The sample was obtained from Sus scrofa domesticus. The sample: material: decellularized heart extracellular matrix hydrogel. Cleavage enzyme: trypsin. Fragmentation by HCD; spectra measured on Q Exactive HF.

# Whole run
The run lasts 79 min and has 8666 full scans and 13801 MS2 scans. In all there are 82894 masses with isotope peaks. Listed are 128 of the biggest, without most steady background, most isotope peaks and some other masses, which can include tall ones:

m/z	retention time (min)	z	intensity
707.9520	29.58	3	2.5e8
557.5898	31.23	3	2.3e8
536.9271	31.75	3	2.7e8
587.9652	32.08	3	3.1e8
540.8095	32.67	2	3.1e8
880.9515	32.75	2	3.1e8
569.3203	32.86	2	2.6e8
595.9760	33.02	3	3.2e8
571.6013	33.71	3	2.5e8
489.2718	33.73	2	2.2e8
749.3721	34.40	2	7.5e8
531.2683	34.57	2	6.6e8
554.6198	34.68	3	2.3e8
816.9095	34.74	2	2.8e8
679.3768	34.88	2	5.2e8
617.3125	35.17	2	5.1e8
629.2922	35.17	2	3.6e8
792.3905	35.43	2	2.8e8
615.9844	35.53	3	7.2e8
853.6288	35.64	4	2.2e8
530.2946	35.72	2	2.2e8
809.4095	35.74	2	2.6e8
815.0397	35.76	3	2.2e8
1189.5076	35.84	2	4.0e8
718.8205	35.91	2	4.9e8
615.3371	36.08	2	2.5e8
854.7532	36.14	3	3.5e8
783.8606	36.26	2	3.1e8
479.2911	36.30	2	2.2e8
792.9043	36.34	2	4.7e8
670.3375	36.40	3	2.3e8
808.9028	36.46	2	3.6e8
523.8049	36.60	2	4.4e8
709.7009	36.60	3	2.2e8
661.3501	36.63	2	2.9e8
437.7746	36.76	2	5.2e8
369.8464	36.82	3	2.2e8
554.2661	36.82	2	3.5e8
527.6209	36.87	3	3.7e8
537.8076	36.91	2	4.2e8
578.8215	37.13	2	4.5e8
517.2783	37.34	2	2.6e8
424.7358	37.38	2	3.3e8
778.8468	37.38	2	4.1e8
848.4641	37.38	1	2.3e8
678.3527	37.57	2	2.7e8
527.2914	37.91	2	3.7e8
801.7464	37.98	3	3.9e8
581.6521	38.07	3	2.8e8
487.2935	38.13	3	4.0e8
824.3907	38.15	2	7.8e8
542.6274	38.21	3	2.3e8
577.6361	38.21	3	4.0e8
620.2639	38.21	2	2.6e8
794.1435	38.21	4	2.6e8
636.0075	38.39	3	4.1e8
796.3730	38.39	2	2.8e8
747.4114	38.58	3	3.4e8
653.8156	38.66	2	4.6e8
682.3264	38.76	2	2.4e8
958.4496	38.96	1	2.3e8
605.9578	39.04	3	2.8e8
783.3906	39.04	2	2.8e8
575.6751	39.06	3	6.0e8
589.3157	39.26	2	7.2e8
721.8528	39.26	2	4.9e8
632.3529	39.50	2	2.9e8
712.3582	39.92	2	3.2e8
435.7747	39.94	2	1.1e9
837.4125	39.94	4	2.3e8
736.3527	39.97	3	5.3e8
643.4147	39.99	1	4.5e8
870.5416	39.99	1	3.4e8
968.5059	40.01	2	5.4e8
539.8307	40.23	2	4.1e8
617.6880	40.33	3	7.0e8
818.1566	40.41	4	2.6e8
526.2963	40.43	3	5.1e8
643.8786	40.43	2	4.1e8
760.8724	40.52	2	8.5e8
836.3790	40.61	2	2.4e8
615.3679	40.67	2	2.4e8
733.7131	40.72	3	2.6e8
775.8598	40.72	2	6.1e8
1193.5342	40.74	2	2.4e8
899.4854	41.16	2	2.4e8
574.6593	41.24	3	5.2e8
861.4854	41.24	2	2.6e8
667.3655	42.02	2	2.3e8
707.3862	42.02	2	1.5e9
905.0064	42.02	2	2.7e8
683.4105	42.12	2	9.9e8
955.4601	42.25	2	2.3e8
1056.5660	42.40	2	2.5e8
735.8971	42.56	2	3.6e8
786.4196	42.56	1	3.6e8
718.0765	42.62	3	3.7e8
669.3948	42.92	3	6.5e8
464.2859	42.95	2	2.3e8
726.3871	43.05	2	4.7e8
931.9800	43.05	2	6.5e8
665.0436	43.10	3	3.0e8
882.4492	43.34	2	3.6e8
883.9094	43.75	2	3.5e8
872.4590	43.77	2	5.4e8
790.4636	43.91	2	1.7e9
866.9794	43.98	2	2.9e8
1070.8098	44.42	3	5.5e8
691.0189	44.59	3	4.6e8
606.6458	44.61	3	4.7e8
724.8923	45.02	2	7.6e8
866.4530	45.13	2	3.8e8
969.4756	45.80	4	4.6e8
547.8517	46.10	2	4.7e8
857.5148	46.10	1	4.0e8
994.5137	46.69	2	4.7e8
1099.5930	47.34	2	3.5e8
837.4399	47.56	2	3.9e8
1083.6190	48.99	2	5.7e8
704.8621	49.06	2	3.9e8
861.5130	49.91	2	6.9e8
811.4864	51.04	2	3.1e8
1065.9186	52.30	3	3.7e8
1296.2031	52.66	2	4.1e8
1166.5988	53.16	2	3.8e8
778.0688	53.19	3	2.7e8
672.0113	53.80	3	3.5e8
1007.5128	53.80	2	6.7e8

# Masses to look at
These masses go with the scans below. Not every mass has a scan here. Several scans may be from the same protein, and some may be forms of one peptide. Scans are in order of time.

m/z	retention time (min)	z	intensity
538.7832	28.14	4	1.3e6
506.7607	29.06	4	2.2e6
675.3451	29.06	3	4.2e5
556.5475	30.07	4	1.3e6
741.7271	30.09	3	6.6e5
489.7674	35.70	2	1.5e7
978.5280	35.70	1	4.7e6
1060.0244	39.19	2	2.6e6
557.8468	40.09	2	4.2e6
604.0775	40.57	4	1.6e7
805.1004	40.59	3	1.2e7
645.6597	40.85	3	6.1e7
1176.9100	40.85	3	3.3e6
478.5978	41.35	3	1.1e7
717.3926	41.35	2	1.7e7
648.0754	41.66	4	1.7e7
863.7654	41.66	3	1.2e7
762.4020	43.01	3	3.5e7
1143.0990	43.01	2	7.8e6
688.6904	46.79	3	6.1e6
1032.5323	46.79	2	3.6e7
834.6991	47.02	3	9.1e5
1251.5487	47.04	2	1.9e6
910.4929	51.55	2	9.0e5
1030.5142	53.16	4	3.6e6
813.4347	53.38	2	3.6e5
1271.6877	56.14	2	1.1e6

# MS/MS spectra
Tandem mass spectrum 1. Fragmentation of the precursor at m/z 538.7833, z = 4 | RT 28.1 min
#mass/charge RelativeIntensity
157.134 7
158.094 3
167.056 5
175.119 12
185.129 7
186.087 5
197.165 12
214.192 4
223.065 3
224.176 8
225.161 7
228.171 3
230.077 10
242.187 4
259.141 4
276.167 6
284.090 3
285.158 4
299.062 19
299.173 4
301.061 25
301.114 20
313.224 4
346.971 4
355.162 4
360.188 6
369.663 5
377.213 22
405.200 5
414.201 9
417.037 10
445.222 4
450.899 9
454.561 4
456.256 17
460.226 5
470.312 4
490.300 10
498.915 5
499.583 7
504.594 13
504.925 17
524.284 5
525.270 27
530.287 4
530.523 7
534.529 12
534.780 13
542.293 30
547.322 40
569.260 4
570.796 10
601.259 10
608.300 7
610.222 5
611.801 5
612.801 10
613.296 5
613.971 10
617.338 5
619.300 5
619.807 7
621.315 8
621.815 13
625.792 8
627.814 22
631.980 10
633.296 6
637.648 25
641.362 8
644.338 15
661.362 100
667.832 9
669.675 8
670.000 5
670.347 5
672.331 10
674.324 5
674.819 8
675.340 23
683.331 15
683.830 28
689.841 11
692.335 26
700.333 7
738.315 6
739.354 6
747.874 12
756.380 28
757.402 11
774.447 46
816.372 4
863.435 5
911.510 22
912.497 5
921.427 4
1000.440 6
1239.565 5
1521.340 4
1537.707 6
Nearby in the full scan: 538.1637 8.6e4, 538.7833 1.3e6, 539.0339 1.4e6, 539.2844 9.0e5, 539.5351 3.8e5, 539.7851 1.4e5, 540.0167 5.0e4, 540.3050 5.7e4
Assignments:
  175.119 y1 +R
  276.167 y2 +T
  377.213 y3 +T
  490.300 y4 +L
  547.322 y5 +G
  661.362 y6 +N
  774.447 y7 +L
  911.510 y8 +H
  456.256 y8++
  570.796 y10++ +ND
  627.814 y11++ +N
  692.335 y12++ +E
  756.380 y13++ +K
  504.594 y13+++
  863.435 y15++ +DV
  613.971 y16+++ +N
  637.648 y17+++ +A
  675.340 y18+++ +L
  242.187 b2 +KL
  313.224 b3 +A
  542.293 b5 +ND
  641.362 b6 +V
  621.315 b11++
  689.841 b12++ +H
  460.226 b12+++
  158.094 y1-NH3
  259.141 y2-NH3
  360.188 y3-NH3
  530.287 y5-NH3
  644.338 y6-NH3
  619.300 y11-NH3++
  683.331 y12-H2O++
  683.830 y12-NH3++
  747.874 y13-NH3++
  224.176 b2-H2O
  225.161 b2-NH3
  524.284 b5-H2O
  525.270 b5-NH3
  612.801 b11-NH3++
  214.192 a2
  534.529 precursor-NH3++++
  157.134 int LA-CO
  185.129 int LA
  186.087 int AN
  228.171 int VK
  230.077 int ND
  285.158 int LNG
  299.173 int LAN
  301.114 int AND
  414.201 int LAND
  504.925 y13+++ isotope
  534.780 precursor-NH3++++ isotope
  619.807 y11-NH3++ isotope
Candidate sequences:
1. KLANDVKENNDHLNGLTTR (prob. 99%)

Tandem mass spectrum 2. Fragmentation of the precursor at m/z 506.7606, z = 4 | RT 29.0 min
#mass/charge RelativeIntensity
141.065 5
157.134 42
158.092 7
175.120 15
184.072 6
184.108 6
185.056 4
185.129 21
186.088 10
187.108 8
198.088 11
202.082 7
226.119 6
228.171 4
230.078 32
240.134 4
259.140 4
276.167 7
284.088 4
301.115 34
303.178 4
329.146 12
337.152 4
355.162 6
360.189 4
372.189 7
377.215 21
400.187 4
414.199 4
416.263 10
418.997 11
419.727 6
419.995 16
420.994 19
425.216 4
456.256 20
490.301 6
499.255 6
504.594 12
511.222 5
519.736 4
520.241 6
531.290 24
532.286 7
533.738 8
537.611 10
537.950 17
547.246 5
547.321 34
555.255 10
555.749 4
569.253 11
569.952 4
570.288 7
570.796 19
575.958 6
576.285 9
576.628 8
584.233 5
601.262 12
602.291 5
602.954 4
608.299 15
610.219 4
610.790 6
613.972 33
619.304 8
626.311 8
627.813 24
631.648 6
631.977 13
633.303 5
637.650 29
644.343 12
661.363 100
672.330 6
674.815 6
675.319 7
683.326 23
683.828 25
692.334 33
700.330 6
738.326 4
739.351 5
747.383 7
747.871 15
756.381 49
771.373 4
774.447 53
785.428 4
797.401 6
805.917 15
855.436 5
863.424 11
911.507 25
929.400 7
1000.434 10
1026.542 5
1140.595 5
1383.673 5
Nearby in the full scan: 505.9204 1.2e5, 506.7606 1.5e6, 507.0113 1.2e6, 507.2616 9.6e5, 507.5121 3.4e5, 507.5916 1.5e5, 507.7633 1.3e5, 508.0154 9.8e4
Relative to scan 1, the neutral mass is about 128.09 Da lighter. Recurring here: scan 1's y10++, y11++, y12++, y13++, y13+++, y15++, y16+++ and y17+++. Moved by the same mass: scan 1's b3 to 185.129 (b2 here), b5 to 414.199 (b4 here).
Assignments:
  175.120 y1 +R
  276.167 y2 +T
  377.215 y3 +T
  490.301 y4 +L
  547.321 y5 +G
  661.363 y6 +N
  774.447 y7 +L
  911.507 y8 +H
  456.256 y8++
  1026.542 y9 +D
  570.796 y10++ +N
  627.813 y11++ +N
  1383.673 y12 +E
  692.334 y12++
  756.381 y13++ +K
  504.594 y13+++
  805.917 y14++ +V
  537.611 y14+++
  863.424 y15++ +D
  575.958 y15+++
  613.972 y16+++ +N
  637.650 y17+++ +A
  185.129 b2 +LA
  414.199 b4 +ND
  739.351 b13++
  158.092 y1-NH3
  259.140 y2-NH3
  360.189 y3-NH3
  644.343 y6-NH3
  619.304 y11-NH3++
  683.326 y12-H2O++
  683.828 y12-NH3++
  747.383 y13-H2O++
  747.871 y13-NH3++
  797.401 y14-NH3++
  157.134 a2
  186.088 int AN
  202.082 int ND-CO
  228.171 int VK
  230.078 int ND
  301.115 int AND
  329.146 int NDV
  372.189 int KEN
  400.187 int ANDV
  537.950 y14+++ isotope
Candidate sequences:
1. LANDVKENNDHLNGLTTR (prob. 99%)

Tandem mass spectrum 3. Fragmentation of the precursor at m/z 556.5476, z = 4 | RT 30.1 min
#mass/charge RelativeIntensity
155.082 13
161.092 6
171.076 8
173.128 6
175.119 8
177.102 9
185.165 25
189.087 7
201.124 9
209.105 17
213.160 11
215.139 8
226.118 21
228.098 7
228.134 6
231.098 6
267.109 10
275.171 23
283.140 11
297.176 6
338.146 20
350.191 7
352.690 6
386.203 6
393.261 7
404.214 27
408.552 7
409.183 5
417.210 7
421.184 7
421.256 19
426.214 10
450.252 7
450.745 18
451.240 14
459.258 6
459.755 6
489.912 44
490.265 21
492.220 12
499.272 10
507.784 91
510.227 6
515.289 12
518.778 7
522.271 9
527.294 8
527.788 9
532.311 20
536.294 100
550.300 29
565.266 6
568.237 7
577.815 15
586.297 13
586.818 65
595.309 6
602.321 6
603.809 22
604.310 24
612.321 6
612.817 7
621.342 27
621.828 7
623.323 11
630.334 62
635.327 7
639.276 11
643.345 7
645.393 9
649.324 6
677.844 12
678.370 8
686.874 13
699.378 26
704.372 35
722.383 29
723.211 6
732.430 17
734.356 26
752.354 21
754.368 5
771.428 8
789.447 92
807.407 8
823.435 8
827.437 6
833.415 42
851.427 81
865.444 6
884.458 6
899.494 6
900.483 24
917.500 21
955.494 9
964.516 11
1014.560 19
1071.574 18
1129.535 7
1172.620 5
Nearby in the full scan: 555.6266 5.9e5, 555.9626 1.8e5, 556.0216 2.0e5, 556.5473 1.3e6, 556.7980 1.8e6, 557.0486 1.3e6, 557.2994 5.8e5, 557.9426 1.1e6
Assignments:
  275.171 y3 +GAK
  404.214 y4 +E
  532.311 y5 +K
  645.393 y6 +L
  732.430 y7 +S
  789.447 y8 +G
  917.500 y9 +Q
  459.258 y9++
  1014.560 y10 +P
  507.784 y10++
  1071.574 y11 +G
  536.294 y11++
  1172.620 y12 +T
  586.818 y12++
  630.334 y13++ +S
  686.874 y14++ +L
  213.160 b2 +VL
  421.256 b4 +AH
  550.300 b5 +E
  621.342 b6 +A
  722.383 b7 +T
  851.427 b8 +E
  426.214 b8++
  964.516 b9 +L
  201.124 y2-NH3
  386.203 y4-H2O
  899.494 y9-H2O
  900.483 y9-NH3
  450.252 y9-H2O++
  450.745 y9-NH3++
  499.272 y10-NH3++
  527.294 y11-H2O++
  577.815 y12-H2O++
  704.372 b7-H2O
  352.690 b7-H2O++
  833.415 b8-H2O
  417.210 b8-H2O++
  185.165 a2
  393.261 a4
  823.435 a8
  155.082 int GP
  161.092 int ST-CO
  171.076 int ST-H2O
  189.087 int ST
  209.105 int AH
  226.118 int PQ
  231.098 int TE
  267.109 int HE
  283.140 int GPQ
  338.146 int AHE
  409.183 int AHEA
  459.755 y9++ isotope
Candidate sequences:
1. VLAHEATELSTGPQGSLKEGAK (prob. 99%)

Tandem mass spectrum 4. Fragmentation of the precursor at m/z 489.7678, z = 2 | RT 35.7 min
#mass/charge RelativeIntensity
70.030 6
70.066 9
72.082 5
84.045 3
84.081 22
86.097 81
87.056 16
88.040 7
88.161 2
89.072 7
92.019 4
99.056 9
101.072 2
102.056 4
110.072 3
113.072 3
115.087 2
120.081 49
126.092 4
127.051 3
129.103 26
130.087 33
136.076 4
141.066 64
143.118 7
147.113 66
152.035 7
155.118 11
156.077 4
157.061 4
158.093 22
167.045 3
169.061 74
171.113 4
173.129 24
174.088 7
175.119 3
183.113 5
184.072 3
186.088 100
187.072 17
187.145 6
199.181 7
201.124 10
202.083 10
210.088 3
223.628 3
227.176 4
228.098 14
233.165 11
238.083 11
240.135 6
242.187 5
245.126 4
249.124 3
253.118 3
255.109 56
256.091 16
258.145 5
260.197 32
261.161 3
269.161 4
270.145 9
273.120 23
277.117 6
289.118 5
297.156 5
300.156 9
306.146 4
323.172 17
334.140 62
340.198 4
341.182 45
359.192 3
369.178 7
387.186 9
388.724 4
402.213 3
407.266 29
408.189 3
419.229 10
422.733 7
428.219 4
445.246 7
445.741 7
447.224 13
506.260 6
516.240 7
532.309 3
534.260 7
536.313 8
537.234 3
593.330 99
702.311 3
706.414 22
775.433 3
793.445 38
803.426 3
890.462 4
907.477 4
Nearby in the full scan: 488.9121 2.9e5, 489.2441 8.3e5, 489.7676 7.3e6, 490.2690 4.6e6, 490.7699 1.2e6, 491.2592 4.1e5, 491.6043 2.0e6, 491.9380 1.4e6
Assignments:
  147.113 y1 +K
  260.197 y2 +I
  407.266 y3 +F
  536.313 y4 +E
  593.330 y5 +G
  706.414 y6 +L
  793.445 y7 +S
  186.088 b2 +AN
  273.120 b3 +S
  129.103 y1-H2O
  130.087 y1-NH3
  242.187 y2-H2O
  775.433 y7-H2O
  890.462 y8-NH3
  445.246 y8-H2O++
  169.061 b2-NH3
  255.109 b3-H2O
  256.091 b3-NH3
  369.178 b4-NH3
  702.311 b7-NH3
  158.093 a2
  245.126 a3
  143.118 int LG-CO
  171.113 int LG
  173.129 int SL-CO
  174.088 int NS-CO
  183.113 int SL-H2O
  184.072 int NS-H2O
  187.072 int GE
  201.124 int SL
  202.083 int NS
  233.165 int FI-CO
  240.135 int SLG-H2O
  249.124 int EF-CO
  258.145 int SLG
  261.161 int FI
  277.117 int EF
  300.156 int LGE
  334.140 int GEF
  387.186 int SLGE
  447.224 int LGEF
  84.045 immonium E-H2O
  84.081 immonium K-NH3
  86.097 immonium L/I
  87.056 immonium N
  102.056 immonium E
  120.081 immonium F
Candidate sequences:
1. ANSLGEFIK (prob. 99%)

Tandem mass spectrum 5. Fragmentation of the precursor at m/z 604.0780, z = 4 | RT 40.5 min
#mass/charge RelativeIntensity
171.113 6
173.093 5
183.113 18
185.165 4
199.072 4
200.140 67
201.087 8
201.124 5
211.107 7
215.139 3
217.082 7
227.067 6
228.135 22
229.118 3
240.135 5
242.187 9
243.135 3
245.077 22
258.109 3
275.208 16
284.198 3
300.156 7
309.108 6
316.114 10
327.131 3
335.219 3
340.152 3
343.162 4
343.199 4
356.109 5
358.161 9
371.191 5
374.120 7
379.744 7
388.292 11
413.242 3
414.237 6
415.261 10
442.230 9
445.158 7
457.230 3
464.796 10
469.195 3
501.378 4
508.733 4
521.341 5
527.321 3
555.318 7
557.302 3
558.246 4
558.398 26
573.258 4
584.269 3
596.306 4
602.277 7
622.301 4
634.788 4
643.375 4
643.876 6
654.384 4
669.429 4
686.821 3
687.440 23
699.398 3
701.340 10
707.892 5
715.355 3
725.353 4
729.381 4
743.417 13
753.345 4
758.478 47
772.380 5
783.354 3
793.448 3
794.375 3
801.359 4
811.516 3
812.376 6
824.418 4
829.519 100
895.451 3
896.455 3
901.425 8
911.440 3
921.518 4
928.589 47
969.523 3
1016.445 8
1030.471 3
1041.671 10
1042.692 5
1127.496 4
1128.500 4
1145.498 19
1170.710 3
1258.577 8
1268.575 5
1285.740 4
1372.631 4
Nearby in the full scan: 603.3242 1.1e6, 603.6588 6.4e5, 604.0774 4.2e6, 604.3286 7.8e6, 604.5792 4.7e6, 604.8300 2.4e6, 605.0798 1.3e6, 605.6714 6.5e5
Assignments:
  275.208 y2 +KK
  388.292 y3 +L
  501.378 y4 +L
  558.398 y5 +G
  687.440 y6 +E
  758.478 y7 +A
  379.744 y7++
  829.519 y8 +A
  415.261 y8++
  928.589 y9 +V
  464.796 y9++
  1041.671 y10 +L
  521.341 y10++
  1170.710 y11 +E
  1285.740 y12 +D
  643.375 y12++
  707.892 y13++ +E
  743.417 y14++ +A
  921.518 y17++ +KEV
  729.381 y20+++ +DTQ
  228.135 b2 +NL
  343.162 b3 +D
  622.301 b11++
  1372.631 b12 +E
  686.821 b12++
  669.429 y6-H2O
  335.219 y6-H2O++
  811.516 y8-H2O
  211.107 b2-NH3
  812.376 b7-NH3
  911.440 b8-NH3
  200.140 a2
  171.113 int VA
  173.093 int AE-CO
  199.072 int DT-H2O
  201.087 int AE
  201.124 int LD-CO
  215.139 int EL-CO
  217.082 int DT
  227.067 int ED-H2O
  229.118 int LD
  242.187 int LK
  243.135 int EL
  245.077 int ED
  258.109 int AEG
  284.198 int LVA
  300.156 int EVA
  316.114 int AED
  340.152 int DEL-H2O
  356.109 int EDE-H2O
  358.161 int DEL
  371.191 int VAAE
  374.120 int EDE
  413.242 int ELVA
  445.158 int AEDE
  457.230 int DELV
  643.876 y12++ isotope
Candidate sequences:
1. NLDTQKEVAEDELVAAEGLLKK (prob. 99%)

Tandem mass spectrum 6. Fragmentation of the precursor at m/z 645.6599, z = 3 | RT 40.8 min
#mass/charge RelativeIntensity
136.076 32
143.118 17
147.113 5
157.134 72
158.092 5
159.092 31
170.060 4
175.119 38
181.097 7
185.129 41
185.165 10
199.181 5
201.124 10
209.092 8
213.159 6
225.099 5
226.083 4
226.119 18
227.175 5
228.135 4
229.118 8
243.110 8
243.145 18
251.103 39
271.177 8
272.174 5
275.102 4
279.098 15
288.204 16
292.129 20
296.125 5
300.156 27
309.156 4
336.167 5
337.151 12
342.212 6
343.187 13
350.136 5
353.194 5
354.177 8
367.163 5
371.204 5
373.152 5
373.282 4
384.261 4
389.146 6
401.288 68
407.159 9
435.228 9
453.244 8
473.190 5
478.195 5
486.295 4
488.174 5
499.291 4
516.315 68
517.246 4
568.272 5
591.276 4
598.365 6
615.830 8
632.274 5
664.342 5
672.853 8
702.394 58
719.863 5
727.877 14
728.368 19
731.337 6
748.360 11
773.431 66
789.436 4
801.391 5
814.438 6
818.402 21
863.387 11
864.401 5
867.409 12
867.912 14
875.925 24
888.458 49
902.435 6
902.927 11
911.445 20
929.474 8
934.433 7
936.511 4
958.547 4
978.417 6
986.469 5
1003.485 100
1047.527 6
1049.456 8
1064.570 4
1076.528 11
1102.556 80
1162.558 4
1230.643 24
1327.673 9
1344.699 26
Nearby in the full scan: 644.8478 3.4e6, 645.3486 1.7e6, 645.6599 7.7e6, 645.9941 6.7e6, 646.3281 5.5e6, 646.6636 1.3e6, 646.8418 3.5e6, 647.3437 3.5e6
Assignments:
  175.119 y1 +R
  288.204 y2 +L
  401.288 y3 +L
  516.315 y4 +D
  702.394 y5 +W
  773.431 y6 +A
  888.458 y7 +D
  1003.485 y8 +D
  1102.556 y9 +V
  1230.643 y10 +K
  615.830 y10++
  1344.699 y11 +N
  672.853 y11++
  875.925 y14++ +DYQ
  911.445 y15++ +A
  185.129 b2 +LA
  300.156 b3 +D
  591.276 b5 +YQ
  158.092 y1-NH3
  271.177 y2-NH3
  384.261 y3-NH3
  499.291 y4-NH3
  343.187 y5-NH3++
  1327.673 y11-NH3
  664.342 y11-NH3++
  727.877 y12-H2O++
  728.368 y12-NH3++
  867.409 y14-NH3++
  902.435 y15-H2O++
  902.927 y15-NH3++
  157.134 a2
  199.181 int LL-CO
  201.124 int DL-CO
  227.175 int LL
  229.118 int DL
  243.110 int QN
  243.145 int NK
  251.103 int DY-CO
  279.098 int DY
  292.129 int YQ
  342.212 int NKV
  350.136 int ADY
  371.204 int QNK
  373.152 int DAW
  407.159 int DYQ
  478.195 int ADYQ
  136.076 immonium Y
  159.092 immonium W
  867.912 y14-NH3++ isotope
Candidate sequences:
1. LADYQNKVDDAWDLLR (prob. 99%)

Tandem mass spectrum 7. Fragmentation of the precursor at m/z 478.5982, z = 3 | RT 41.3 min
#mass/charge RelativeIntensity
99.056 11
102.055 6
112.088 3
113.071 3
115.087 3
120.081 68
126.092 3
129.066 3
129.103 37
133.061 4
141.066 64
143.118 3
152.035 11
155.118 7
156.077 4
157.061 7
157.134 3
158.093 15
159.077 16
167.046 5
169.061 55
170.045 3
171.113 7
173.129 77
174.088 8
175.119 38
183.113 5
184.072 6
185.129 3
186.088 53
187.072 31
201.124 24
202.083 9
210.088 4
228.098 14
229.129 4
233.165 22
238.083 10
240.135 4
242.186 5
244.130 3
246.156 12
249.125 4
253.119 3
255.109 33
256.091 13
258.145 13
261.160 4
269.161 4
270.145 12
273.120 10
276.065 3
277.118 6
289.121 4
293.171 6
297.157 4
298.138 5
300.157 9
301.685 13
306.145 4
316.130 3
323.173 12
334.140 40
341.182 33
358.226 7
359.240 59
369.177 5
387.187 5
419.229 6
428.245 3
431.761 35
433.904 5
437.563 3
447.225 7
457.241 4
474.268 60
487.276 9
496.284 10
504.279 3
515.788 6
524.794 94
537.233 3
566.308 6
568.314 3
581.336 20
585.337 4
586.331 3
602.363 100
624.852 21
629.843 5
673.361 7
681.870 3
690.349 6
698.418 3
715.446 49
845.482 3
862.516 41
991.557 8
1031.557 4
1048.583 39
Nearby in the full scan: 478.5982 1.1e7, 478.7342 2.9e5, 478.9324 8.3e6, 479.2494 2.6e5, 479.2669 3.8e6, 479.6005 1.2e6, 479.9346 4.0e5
Against scan 4, the neutral mass is about 455.25 Da heavier. Shared peaks include that scan's b2 and b3. Moved by the same mass: that scan's y1 to 602.363 (y5 here), y2 to 715.446 (y6 here), y3 to 862.516 (y7 here), y4 to 991.557 (y8 here), y5 to 1048.583 (y9 here).
Assignments:
  175.119 y1 +R
  246.156 y2 +A
  359.240 y3 +L
  474.268 y4 +D
  602.363 y5 +K
  301.685 y5++
  715.446 y6 +I
  358.226 y6++
  862.516 y7 +F
  431.761 y7++
  991.557 y8 +E
  496.284 y8++
  1048.583 y9 +G
  524.794 y9++
  581.336 y10++ +L
  624.852 y11++ +S
  681.870 y12++ +N
  186.088 b2 +AN
  273.120 b3 +S
  229.129 y2-NH3
  457.241 y4-NH3
  585.337 y5-NH3
  293.171 y5-NH3++
  698.418 y6-NH3
  845.482 y7-NH3
  487.276 y8-H2O++
  1031.557 y9-NH3
  515.788 y9-H2O++
  673.361 y12-NH3++
  169.061 b2-NH3
  255.109 b3-H2O
  256.091 b3-NH3
  369.177 b4-NH3
  158.093 a2
  143.118 int LG-CO
  157.134 int LA-CO
  159.077 int GE-CO
  171.113 int LG
  173.129 int SL-CO
  174.088 int NS-CO
  183.113 int SL-H2O
  184.072 int NS-H2O
  185.129 int LA
  187.072 int GE
  201.124 int SL
  202.083 int NS
  233.165 int FI-CO
  240.135 int SLG-H2O
  242.186 int IK
  244.130 int KD
  249.125 int EF-CO
  258.145 int SLG
  261.160 int FI
  277.118 int EF
  300.157 int LGE
  316.130 int GEF-H2O
  334.140 int GEF
  387.187 int SLGE
  447.225 int LGEF
  504.279 int FIKD
  102.055 immonium E
  112.088 immonium R-NH3
  120.081 immonium F
Candidate sequences:
1. ANSLGEFIKDLAR (prob. 99%)

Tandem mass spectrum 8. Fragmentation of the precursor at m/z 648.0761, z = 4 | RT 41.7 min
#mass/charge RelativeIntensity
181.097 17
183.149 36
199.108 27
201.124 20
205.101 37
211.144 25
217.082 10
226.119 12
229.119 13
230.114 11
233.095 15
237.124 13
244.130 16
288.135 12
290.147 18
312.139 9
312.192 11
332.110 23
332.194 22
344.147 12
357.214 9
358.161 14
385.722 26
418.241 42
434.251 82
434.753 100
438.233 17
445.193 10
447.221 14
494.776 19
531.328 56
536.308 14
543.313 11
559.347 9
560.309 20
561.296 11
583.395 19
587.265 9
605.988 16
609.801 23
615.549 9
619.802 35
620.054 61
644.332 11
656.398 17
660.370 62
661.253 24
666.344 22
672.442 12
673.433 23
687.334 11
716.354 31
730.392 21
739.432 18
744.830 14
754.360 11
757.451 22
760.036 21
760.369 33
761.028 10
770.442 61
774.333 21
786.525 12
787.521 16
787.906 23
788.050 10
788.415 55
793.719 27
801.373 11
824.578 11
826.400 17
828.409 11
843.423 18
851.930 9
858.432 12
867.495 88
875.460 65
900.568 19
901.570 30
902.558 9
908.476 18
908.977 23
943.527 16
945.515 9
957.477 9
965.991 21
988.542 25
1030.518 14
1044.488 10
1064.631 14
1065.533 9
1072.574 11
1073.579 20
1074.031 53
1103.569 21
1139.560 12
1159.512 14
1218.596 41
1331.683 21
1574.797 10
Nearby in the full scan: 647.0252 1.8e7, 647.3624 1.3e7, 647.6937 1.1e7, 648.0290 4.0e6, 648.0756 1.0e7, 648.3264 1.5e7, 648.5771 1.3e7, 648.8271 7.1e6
Assignments:
  290.147 y2 +DR
  418.241 y3 +K
  531.328 y4 +I
  660.370 y5 +E
  875.460 y7 +SQ
  438.233 y7++
  988.542 y8 +L
  494.776 y8++
  1103.569 y9 +D
  1218.596 y10 +D
  609.801 y10++
  1331.683 y11 +I
  666.344 y11++
  730.392 y12++ +K
  1574.797 y13 +D
  787.906 y13++
  851.930 y14++ +Q
  908.476 y15++ +L
  605.988 y15+++
  965.991 y16++ +D
  644.332 y16+++
  1030.518 y17++ +E
  1074.031 y18++ +S
  716.354 y18+++
  760.036 y19+++ +M
  793.719 y20+++ +T
  619.802 y21++++ +P
  211.144 b2 +LP
  312.192 b3 +T
  774.333 b7
  801.373 b14++
  858.432 y7-NH3
  843.423 y14-NH3++
  957.477 y16-NH3++
  183.149 a2
  181.097 int PT-H2O
  199.108 int PT
  201.124 int LS
  205.101 int TM-CO
  217.082 int SE
  229.119 int DL
  233.095 int TM
  244.130 int DK
  332.110 int SED
  344.147 int IDD
  357.214 int DKI
  358.161 int EDL
  445.193 int SEDL
  661.253 int PTMSED
  620.054 y21++++ isotope
  760.369 y19+++ isotope
  908.977 y15++ isotope
Candidate sequences:
1. LPTMSEDLQDKIDDLSQEIKDR (prob. 99%)

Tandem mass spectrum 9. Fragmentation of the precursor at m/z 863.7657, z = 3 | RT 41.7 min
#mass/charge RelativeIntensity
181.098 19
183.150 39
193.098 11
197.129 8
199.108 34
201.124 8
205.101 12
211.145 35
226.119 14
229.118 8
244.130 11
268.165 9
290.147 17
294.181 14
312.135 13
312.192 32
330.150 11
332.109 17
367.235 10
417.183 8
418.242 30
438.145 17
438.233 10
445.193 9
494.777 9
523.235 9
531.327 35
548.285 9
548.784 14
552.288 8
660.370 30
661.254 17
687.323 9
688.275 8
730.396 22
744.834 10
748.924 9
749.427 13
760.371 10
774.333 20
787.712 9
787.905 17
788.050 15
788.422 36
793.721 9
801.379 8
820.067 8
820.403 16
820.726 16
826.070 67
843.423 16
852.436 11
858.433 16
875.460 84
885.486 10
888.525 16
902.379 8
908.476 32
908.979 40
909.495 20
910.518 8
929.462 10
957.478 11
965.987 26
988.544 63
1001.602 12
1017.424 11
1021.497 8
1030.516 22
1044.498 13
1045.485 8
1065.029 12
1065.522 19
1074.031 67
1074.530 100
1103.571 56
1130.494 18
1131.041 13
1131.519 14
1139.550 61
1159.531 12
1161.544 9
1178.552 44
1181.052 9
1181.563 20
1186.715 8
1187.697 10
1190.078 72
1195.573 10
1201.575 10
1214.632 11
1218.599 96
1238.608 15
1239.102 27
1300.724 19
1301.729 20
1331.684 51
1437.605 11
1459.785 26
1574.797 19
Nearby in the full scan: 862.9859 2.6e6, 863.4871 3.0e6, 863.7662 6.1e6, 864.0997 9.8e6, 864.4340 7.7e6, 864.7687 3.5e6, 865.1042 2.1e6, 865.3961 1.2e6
Same neutral mass as scan 8, in a different charge state and at about the same time. Shared peaks include that scan's y12++, y13, y13++, y15++, y16++, y17++, y18++ and y20+++.
Assignments:
  290.147 y2 +DR
  418.242 y3 +K
  531.327 y4 +I
  660.370 y5 +E
  788.422 y6 +Q
  875.460 y7 +S
  438.233 y7++
  988.544 y8 +L
  494.777 y8++
  1103.571 y9 +D
  552.288 y9++
  1218.599 y10 +D
  1331.684 y11 +I
  1459.785 y12 +K
  730.396 y12++
  1574.797 y13 +D
  787.905 y13++
  908.476 y15++ +LQ
  965.987 y16++ +D
  1030.516 y17++ +E
  1074.031 y18++ +S
  1139.550 y19++ +M
  1190.078 y20++ +T
  793.721 y20+++
  1238.608 y21++ +P
  826.070 y21+++
  211.145 b2 +LP
  312.192 b3 +T
  774.333 b7
  1130.494 b10 +LQD
  801.379 b14++
  858.433 y7-NH3
  1201.575 y10-NH3
  843.423 y14-NH3++
  957.478 y16-NH3++
  1021.497 y17-H2O++
  1065.029 y18-H2O++
  1065.522 y18-NH3++
  1131.041 y19-NH3++
  1181.052 y20-H2O++
  1181.563 y20-NH3++
  294.181 b3-H2O
  183.150 a2
  181.098 int PT-H2O
  199.108 int PT
  201.124 int LS
  229.118 int DL
  244.130 int DK
  330.150 int PTM
  332.109 int SED
  417.183 int PTMS
  445.193 int SEDL
  661.254 int PTMSED
  908.979 y15++ isotope
  1074.530 y18++ isotope
  1239.102 y21++ isotope
Candidate sequences:
1. LPTMSEDLQDKIDDLSQEIKDR (prob. 99%)

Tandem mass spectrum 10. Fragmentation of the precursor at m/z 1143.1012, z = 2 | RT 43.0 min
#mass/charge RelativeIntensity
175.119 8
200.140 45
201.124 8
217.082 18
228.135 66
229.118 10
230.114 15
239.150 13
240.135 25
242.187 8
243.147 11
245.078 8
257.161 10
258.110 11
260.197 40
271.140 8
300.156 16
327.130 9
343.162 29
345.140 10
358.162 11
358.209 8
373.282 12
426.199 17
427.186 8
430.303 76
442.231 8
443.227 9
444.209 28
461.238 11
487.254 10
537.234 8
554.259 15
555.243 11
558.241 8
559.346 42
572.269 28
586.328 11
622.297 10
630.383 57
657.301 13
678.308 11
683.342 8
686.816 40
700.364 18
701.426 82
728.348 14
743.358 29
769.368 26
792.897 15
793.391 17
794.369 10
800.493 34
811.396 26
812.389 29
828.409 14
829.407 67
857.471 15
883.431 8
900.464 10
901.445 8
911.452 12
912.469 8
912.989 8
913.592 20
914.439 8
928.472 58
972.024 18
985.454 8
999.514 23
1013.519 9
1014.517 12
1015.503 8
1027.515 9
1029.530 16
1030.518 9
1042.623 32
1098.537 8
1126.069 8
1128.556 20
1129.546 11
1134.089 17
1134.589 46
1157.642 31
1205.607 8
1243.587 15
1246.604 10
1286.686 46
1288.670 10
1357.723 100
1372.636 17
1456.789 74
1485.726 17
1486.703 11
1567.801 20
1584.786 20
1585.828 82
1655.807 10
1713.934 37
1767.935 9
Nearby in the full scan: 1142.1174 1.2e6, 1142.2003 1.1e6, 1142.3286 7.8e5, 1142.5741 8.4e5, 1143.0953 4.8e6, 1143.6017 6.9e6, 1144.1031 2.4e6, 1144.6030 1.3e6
Against scan 5, the neutral mass is about 128.10 Da lighter. The peaks in common include that scan's b2, b3, b11++, b12 and b12++. Shifted by that mass: that scan's y3 to 260.197 (y2 here), y4 to 373.282 (y3 here), y5 to 430.303 (y4 here), y6 to 559.346 (y5 here), y7 to 630.383 (y6 here).
Assignments:
  260.197 y2 +LK
  373.282 y3 +L
  430.303 y4 +G
  559.346 y5 +E
  630.383 y6 +A
  701.426 y7 +A
  800.493 y8 +V
  1042.623 y10 +EL
  1157.642 y11 +D
  1286.686 y12 +E
  1357.723 y13 +A
  1456.789 y14 +V
  1585.828 y15 +E
  1713.934 y16 +K
  857.471 y16++
  972.024 y18++ +TQ
  1029.530 y19++ +D
  228.135 b2 +NL
  343.162 b3 +D
  444.209 b4 +T
  572.269 b5 +Q
  700.364 b6 +K
  829.407 b7 +E
  928.472 b8 +V
  999.514 b9 +A
  1128.556 b10 +E
  1243.587 b11 +D
  622.297 b11++
  1372.636 b12 +E
  686.816 b12++
  1485.726 b13 +L
  743.358 b13++
  1584.786 b14 +V
  792.897 b14++
  1655.807 b15 +A
  828.409 b15++
  242.187 y2-H2O
  912.989 y17-NH3++
  426.199 b4-H2O
  427.186 b4-NH3
  554.259 b5-H2O
  555.243 b5-NH3
  683.342 b6-NH3
  811.396 b7-H2O
  812.389 b7-NH3
  911.452 b8-NH3
  678.308 b12-NH3++
  200.140 a2
  1134.089 precursor-H2O++
  1134.589 precursor-NH3++
  201.124 int LD-CO
  217.082 int DT
  229.118 int LD
  230.114 int TQ
  245.078 int ED
  257.161 int QK
  258.110 int AEG
  300.156 int EVA
  327.130 int DTQ-H2O
  345.140 int DTQ
  358.162 int DEL
  358.209 int TQK
  487.254 int TQKE
  793.391 b14++ isotope
Candidate sequences:
1. NLDTQKEVAEDELVAAEGLLK (prob. 99%)

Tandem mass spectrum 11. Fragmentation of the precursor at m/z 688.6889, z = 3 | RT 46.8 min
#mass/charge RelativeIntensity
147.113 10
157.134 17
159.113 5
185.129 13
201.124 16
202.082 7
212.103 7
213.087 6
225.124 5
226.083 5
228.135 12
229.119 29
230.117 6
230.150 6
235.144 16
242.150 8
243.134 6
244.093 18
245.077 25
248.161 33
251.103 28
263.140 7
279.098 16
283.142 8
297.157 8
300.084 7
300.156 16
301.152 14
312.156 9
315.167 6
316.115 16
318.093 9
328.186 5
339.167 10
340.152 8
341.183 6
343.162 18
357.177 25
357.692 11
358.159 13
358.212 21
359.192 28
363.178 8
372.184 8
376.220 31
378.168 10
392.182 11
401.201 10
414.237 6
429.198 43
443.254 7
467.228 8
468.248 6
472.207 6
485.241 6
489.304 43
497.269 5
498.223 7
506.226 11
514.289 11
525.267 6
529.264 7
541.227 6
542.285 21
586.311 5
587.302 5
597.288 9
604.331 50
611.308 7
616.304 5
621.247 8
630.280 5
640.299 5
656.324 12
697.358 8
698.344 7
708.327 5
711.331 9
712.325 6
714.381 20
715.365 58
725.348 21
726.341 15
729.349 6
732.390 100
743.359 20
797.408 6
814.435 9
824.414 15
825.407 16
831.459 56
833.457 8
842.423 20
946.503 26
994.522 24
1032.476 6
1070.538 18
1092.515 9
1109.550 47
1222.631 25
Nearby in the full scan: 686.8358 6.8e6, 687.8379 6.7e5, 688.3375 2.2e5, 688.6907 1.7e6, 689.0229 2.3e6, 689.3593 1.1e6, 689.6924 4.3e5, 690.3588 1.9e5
Assignments:
  147.113 y1 +K
  248.161 y2 +T
  376.220 y3 +Q
  489.304 y4 +I
  604.331 y5 +D
  732.390 y6 +Q
  831.459 y7 +V
  994.522 y8 +Y
  1109.550 y9 +D
  1222.631 y10 +I
  185.129 b2 +LA
  300.156 b3 +D
  429.198 b4 +E
  542.285 b5 +I
  656.324 b6 +N
  743.359 b7 +S
  842.423 b8 +V
  1070.538 b10 +ID
  230.150 y2-H2O
  358.212 y3-H2O
  359.192 y3-NH3
  587.302 y5-NH3
  714.381 y6-H2O
  715.365 y6-NH3
  357.692 y6-H2O++
  814.435 y7-NH3
  1092.515 y9-NH3
  725.348 b7-H2O
  824.414 b8-H2O
  825.407 b8-NH3
  157.134 a2
  401.201 a4
  514.289 a5
  201.124 int ID-CO
  202.082 int NS
  225.124 int EI-H2O
  228.135 int IN
  229.119 int ID
  235.144 int YV-CO
  242.150 int IQ
  243.134 int EI
  244.093 int QD
  245.077 int DE
  251.103 int DY-CO
  263.140 int YV
  279.098 int DY
  283.142 int NSV-H2O
  297.157 int INS-H2O
  301.152 int NSV
  315.167 int INS
  316.115 int ADE
  328.186 int VID
  339.167 int EIN-H2O
  340.152 int DEI-H2O
  343.162 int VQD
  357.177 int EIN
  358.159 int DEI
  378.168 int DYV
  392.182 int IDY
  414.237 int INSV
  472.207 int DEIN
  506.226 int DYVQ
Candidate sequences:
1. LADEINSVIDYVQDIQTK (prob. 99%)

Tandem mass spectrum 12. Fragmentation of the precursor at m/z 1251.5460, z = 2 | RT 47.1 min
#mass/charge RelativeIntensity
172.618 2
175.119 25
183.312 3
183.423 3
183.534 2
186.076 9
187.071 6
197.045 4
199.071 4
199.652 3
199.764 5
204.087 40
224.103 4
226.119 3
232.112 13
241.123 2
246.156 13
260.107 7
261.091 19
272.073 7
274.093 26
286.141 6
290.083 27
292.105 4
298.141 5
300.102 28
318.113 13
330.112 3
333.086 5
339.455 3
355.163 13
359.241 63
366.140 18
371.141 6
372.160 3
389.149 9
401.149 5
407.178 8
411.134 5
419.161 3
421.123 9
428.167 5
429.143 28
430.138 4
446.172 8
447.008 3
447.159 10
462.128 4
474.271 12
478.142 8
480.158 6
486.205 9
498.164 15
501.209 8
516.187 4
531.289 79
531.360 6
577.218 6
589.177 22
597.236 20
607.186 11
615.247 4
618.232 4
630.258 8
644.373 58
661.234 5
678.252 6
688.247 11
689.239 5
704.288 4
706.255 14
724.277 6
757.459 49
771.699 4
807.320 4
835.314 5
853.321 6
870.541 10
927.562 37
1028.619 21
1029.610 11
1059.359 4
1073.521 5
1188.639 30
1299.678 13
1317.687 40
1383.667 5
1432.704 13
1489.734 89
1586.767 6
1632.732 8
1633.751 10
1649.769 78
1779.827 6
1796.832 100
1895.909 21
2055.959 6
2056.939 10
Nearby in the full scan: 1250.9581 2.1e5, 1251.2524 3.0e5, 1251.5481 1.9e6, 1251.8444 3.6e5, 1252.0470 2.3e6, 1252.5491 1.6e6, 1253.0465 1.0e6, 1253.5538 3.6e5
Assignments:
  175.119 y1 +R
  246.156 y2 +A
  359.241 y3 +L
  474.271 y4 +D
  531.289 y5 +G
  644.373 y6 +L
  757.459 y7 +L
  870.541 y8 +L
  927.562 y9 +G
  1028.619 y10 +T
  1188.639 y11 +C[Carbamidomethyl]
  1317.687 y12 +E
  1432.704 y13 +D
  1489.734 y14 +G
  1649.769 y15 +C[Carbamidomethyl]
  1796.832 y16 +F
  1895.909 y17 +V
  187.071 b2 +EG
  318.113 b3 +M
  447.159 b4 +E
  607.186 b5 +C[Carbamidomethyl]
  706.255 b6 +V
  853.321 b7 +F
  1299.678 y12-H2O
  1632.732 y15-NH3
  1779.827 y16-NH3
  300.102 b3-H2O
  429.143 b4-H2O
  589.177 b5-H2O
  688.247 b6-H2O
  835.314 b7-H2O
  419.161 a4
  232.112 int C[Carbamidomethyl]V-CO
  260.107 int C[Carbamidomethyl]V
  261.091 int ME
  272.073 int EC[Carbamidomethyl]-H2O
  286.141 int LGD
  290.083 int EC[Carbamidomethyl]
  333.086 int C[Carbamidomethyl]GD
  371.141 int EC[Carbamidomethyl]V-H2O
  389.149 int EC[Carbamidomethyl]V
  407.178 int C[Carbamidomethyl]VF
  421.123 int MEC[Carbamidomethyl]
  462.128 int C[Carbamidomethyl]GDE
  478.142 int GMEC[Carbamidomethyl]
  480.158 int FC[Carbamidomethyl]GD
Candidate sequences:
1. EGMEC[Carbamidomethyl]VFC[Carbamidomethyl]GDEC[Carbamidomethyl]TGLLLGDLAR (prob. 99%)

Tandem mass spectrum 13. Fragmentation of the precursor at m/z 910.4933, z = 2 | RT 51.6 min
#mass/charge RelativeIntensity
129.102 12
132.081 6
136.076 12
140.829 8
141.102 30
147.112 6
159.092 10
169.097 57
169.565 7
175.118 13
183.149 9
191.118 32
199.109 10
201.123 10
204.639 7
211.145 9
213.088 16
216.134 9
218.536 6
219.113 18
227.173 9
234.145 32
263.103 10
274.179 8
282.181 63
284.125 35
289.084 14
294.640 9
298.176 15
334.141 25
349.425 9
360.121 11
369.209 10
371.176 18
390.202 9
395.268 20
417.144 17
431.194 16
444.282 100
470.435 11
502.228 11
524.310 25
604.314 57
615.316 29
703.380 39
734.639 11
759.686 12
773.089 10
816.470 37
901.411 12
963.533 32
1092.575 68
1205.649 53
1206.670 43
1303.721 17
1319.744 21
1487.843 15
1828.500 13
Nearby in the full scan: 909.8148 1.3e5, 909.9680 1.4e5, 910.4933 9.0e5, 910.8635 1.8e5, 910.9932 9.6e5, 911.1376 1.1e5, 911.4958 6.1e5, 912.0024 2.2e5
Assignments:
  147.112 y1 +K
  234.145 y2 +S
  444.282 y4 +PL
  604.314 y5 +C[Carbamidomethyl]
  703.380 y6 +V
  816.470 y7 +L
  963.533 y8 +F
  1092.575 y9 +E
  1205.649 y10 +L
  219.113 b2 +AF
  334.141 b3 +D
  431.194 b4 +P
  502.228 b5 +A
  615.316 b6 +L
  129.102 y1-H2O
  216.134 y2-H2O
  191.118 a2
  141.102 int PA-CO
  169.097 int PA
  183.149 int PL-CO
  201.123 int LS
  211.145 int PL
  213.088 int DP
  227.173 int LL
  263.103 int FD
  282.181 int PAL
  284.125 int DPA
  298.176 int PLS
  371.176 int C[Carbamidomethyl]PL
  390.202 int LEF
  395.268 int PALL
  524.310 int PALLE
Candidate sequences:
1. AFDPALLEFLVC[Carbamidomethyl]PLSK (prob. 99%)

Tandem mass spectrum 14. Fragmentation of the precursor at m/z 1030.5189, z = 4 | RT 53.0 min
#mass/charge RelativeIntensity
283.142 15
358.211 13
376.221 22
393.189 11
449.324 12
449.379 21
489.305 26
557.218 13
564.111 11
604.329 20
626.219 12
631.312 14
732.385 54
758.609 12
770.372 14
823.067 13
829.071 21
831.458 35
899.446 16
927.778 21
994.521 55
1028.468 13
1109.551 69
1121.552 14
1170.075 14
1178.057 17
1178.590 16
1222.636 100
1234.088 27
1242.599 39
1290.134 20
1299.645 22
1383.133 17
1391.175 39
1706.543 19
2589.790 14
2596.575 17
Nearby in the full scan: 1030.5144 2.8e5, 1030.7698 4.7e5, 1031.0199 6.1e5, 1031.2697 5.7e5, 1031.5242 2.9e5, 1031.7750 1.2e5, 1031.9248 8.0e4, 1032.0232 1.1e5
Against scan 11, this peptide measures about 2055.00 Da heavier. Shared peaks include scan 11's y3, y4, y5, y6, y7, y8, y9 and y10.
Assignments:
  376.221 y3 +QTK
  489.305 y4 +I
  604.329 y5 +D
  732.385 y6 +Q
  831.458 y7 +V
  994.521 y8 +Y
  1109.551 y9 +D
  1222.636 y10 +I
  1242.599 b22++
  358.211 y3-H2O
  557.218 b5-NH3
  1234.088 b22-NH3++
  1290.134 b23-H2O++
  1391.175 b25-NH3++
Candidate sequences:
1. QTENTLKEGNDILEEANRLADEINSVIDYVQDIQTK (prob. 90%)

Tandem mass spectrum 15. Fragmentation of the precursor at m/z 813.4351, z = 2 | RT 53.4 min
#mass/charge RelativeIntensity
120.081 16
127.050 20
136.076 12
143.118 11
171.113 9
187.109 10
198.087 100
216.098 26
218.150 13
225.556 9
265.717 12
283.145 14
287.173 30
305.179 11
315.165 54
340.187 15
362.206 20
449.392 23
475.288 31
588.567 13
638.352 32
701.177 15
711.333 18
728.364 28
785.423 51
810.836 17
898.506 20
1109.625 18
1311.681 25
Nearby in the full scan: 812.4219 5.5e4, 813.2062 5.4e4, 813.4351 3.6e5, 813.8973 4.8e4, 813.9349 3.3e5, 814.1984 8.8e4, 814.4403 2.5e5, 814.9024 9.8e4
Assignments:
  218.150 y2 +AK
  305.179 y3 +S
  362.206 y4 +G
  475.288 y5 +L
  638.352 y6 +Y
  785.423 y7 +F
  898.506 y8 +L
  1311.681 y12
  216.098 b2 +[Carbamyl]-TA
  315.165 b3 +V
  728.364 b7
  198.087 b2-H2O
  711.333 b7-NH3
  287.173 a3
  143.118 int AV-CO
  171.113 int AV
  120.081 immonium F
  136.076 immonium Y
Candidate sequences:
1. [Carbamyl]-TAVADNLLFYLGSAK (prob. 90%)

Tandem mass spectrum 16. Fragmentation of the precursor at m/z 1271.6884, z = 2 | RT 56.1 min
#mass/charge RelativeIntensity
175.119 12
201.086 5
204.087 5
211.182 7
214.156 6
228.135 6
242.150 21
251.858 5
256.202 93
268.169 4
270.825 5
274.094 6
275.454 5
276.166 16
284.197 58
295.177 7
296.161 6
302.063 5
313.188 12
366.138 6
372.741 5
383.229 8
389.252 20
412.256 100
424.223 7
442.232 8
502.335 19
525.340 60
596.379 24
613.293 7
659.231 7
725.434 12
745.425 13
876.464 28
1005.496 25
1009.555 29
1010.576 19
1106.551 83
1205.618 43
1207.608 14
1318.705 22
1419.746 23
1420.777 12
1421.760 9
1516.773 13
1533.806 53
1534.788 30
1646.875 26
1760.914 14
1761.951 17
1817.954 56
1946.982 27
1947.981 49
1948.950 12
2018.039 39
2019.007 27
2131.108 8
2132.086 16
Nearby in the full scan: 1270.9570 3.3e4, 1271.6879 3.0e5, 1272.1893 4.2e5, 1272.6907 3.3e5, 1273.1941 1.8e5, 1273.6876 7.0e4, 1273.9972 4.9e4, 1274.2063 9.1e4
Assignments:
  175.119 y1 +R
  276.166 y2 +T
  389.252 y3 +L
  502.335 y4 +L
  745.425 y6 +NE
  876.464 y7 +M
  1005.496 y8 +E
  1106.551 y9 +T
  1205.618 y10 +V
  1318.705 y11 +L
  1419.746 y12 +T
  1533.806 y13 +N
  1646.875 y14 +L
  1760.914 y15 +N
  1817.954 y16 +G
  1946.982 y17 +E
  2018.039 y18 +A
  2131.108 y19 +L
  284.197 b2 +[Carbamidomethyl]-LI
  412.256 b3 +Q
  525.340 b4 +L
  596.379 b5 +A
  1009.555 b9
  1516.773 y13-NH3
  256.202 a2
  201.086 int AE
  214.156 int IQ-CO
  228.135 int NL
  242.150 int IQ
  313.188 int QLA
  442.232 int QLAE
  1947.981 y17 isotope
Candidate sequences:
1. [Carbamidomethyl]-LIQLAEGNLNTLVTEMNELLTR (prob. 70%)

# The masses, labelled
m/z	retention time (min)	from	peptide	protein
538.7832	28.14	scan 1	KLANDVKENNDHLNGLTTR	Laminin subunit alpha-2 (A0A8D1EP26)
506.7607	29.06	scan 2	LANDVKENNDHLNGLTTR	Laminin subunit alpha-2 (A0A8D1EP26)
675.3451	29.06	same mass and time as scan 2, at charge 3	LANDVKENNDHLNGLTTR	Laminin subunit alpha-2 (A0A8D1EP26)
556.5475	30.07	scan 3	VLAHEATELSTGPQGSLKEGAK	Laminin subunit alpha-2 (A0A8D1EP26)
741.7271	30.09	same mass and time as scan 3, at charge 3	VLAHEATELSTGPQGSLKEGAK	Laminin subunit alpha-2 (A0A8D1EP26)
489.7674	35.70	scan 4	ANSLGEFIK	Laminin subunit alpha-2 (A0A8D1EP26)
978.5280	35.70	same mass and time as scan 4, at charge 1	ANSLGEFIK	Laminin subunit alpha-2 (A0A8D1EP26)
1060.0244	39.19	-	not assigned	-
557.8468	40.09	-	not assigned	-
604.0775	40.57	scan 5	NLDTQKEVAEDELVAAEGLLKK	Laminin subunit alpha-2 (A0A8D1EP26)
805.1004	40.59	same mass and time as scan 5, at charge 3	NLDTQKEVAEDELVAAEGLLKK	Laminin subunit alpha-2 (A0A8D1EP26)
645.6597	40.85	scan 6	LADYQNKVDDAWDLLR	Laminin subunit alpha-2 (A0A8D1EP26)
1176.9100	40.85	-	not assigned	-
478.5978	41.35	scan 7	ANSLGEFIKDLAR	Laminin subunit alpha-2 (A0A8D1EP26)
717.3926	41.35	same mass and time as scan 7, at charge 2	ANSLGEFIKDLAR	Laminin subunit alpha-2 (A0A8D1EP26)
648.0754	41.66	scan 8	LPTMSEDLQDKIDDLSQEIKDR	Laminin subunit alpha-2 (A0A8D1EP26)
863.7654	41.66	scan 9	LPTMSEDLQDKIDDLSQEIKDR	Laminin subunit alpha-2 (A0A8D1EP26)
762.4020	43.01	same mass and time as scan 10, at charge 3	NLDTQKEVAEDELVAAEGLLK	Laminin subunit alpha-2 (A0A8D1EP26)
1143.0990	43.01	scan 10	NLDTQKEVAEDELVAAEGLLK	Laminin subunit alpha-2 (A0A8D1EP26)
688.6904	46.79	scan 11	LADEINSVIDYVQDIQTK	Laminin subunit alpha-2 (A0A8D1EP26)
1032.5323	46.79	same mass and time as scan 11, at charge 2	LADEINSVIDYVQDIQTK	Laminin subunit alpha-2 (A0A8D1EP26)
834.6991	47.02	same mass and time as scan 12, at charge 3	EGMEC[Carbamidomethyl]VFC[Carbamidomethyl]GDEC[Carbamidomethyl]TGLLLGDLAR	Laminin subunit alpha-2 (A0A8D1EP26)
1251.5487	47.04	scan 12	EGMEC[Carbamidomethyl]VFC[Carbamidomethyl]GDEC[Carbamidomethyl]TGLLLGDLAR	Laminin subunit alpha-2 (A0A8D1EP26)
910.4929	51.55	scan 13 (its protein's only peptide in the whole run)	AFDPALLEFLVC[Carbamidomethyl]PLSK	Protein preY, mitochondrial (A0A480U358) (rests on one peptide)
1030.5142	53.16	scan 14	QTENTLKEGNDILEEANRLADEINSVIDYVQDIQTK	Laminin subunit alpha-2 (A0A8D1EP26)
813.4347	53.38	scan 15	[Carbamyl]-TAVADNLLFYLGSAK	Laminin subunit alpha-2 (A0A8D1EP26)
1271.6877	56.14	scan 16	[Carbamidomethyl]-LIQLAEGNLNTLVTEMNELLTR (uncertain)	Laminin subunit alpha-2 (A0A8D1EP26), if the peptide is right

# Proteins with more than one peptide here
- Scans 1, 2, 3, 4, 5, 6, 7, 8, 9, 10, 11, 12, 14 and 15: 13 peptides of Laminin subunit alpha-2 (A0A8D1EP26). These scans cover residues 1572-1593, 1680-1692, 1737-1758, 1781-1796, 1832-1889, 1952-1973, 1988-2006 and 2181-2195 of its 3128 residues. Scan 16 may belong here too.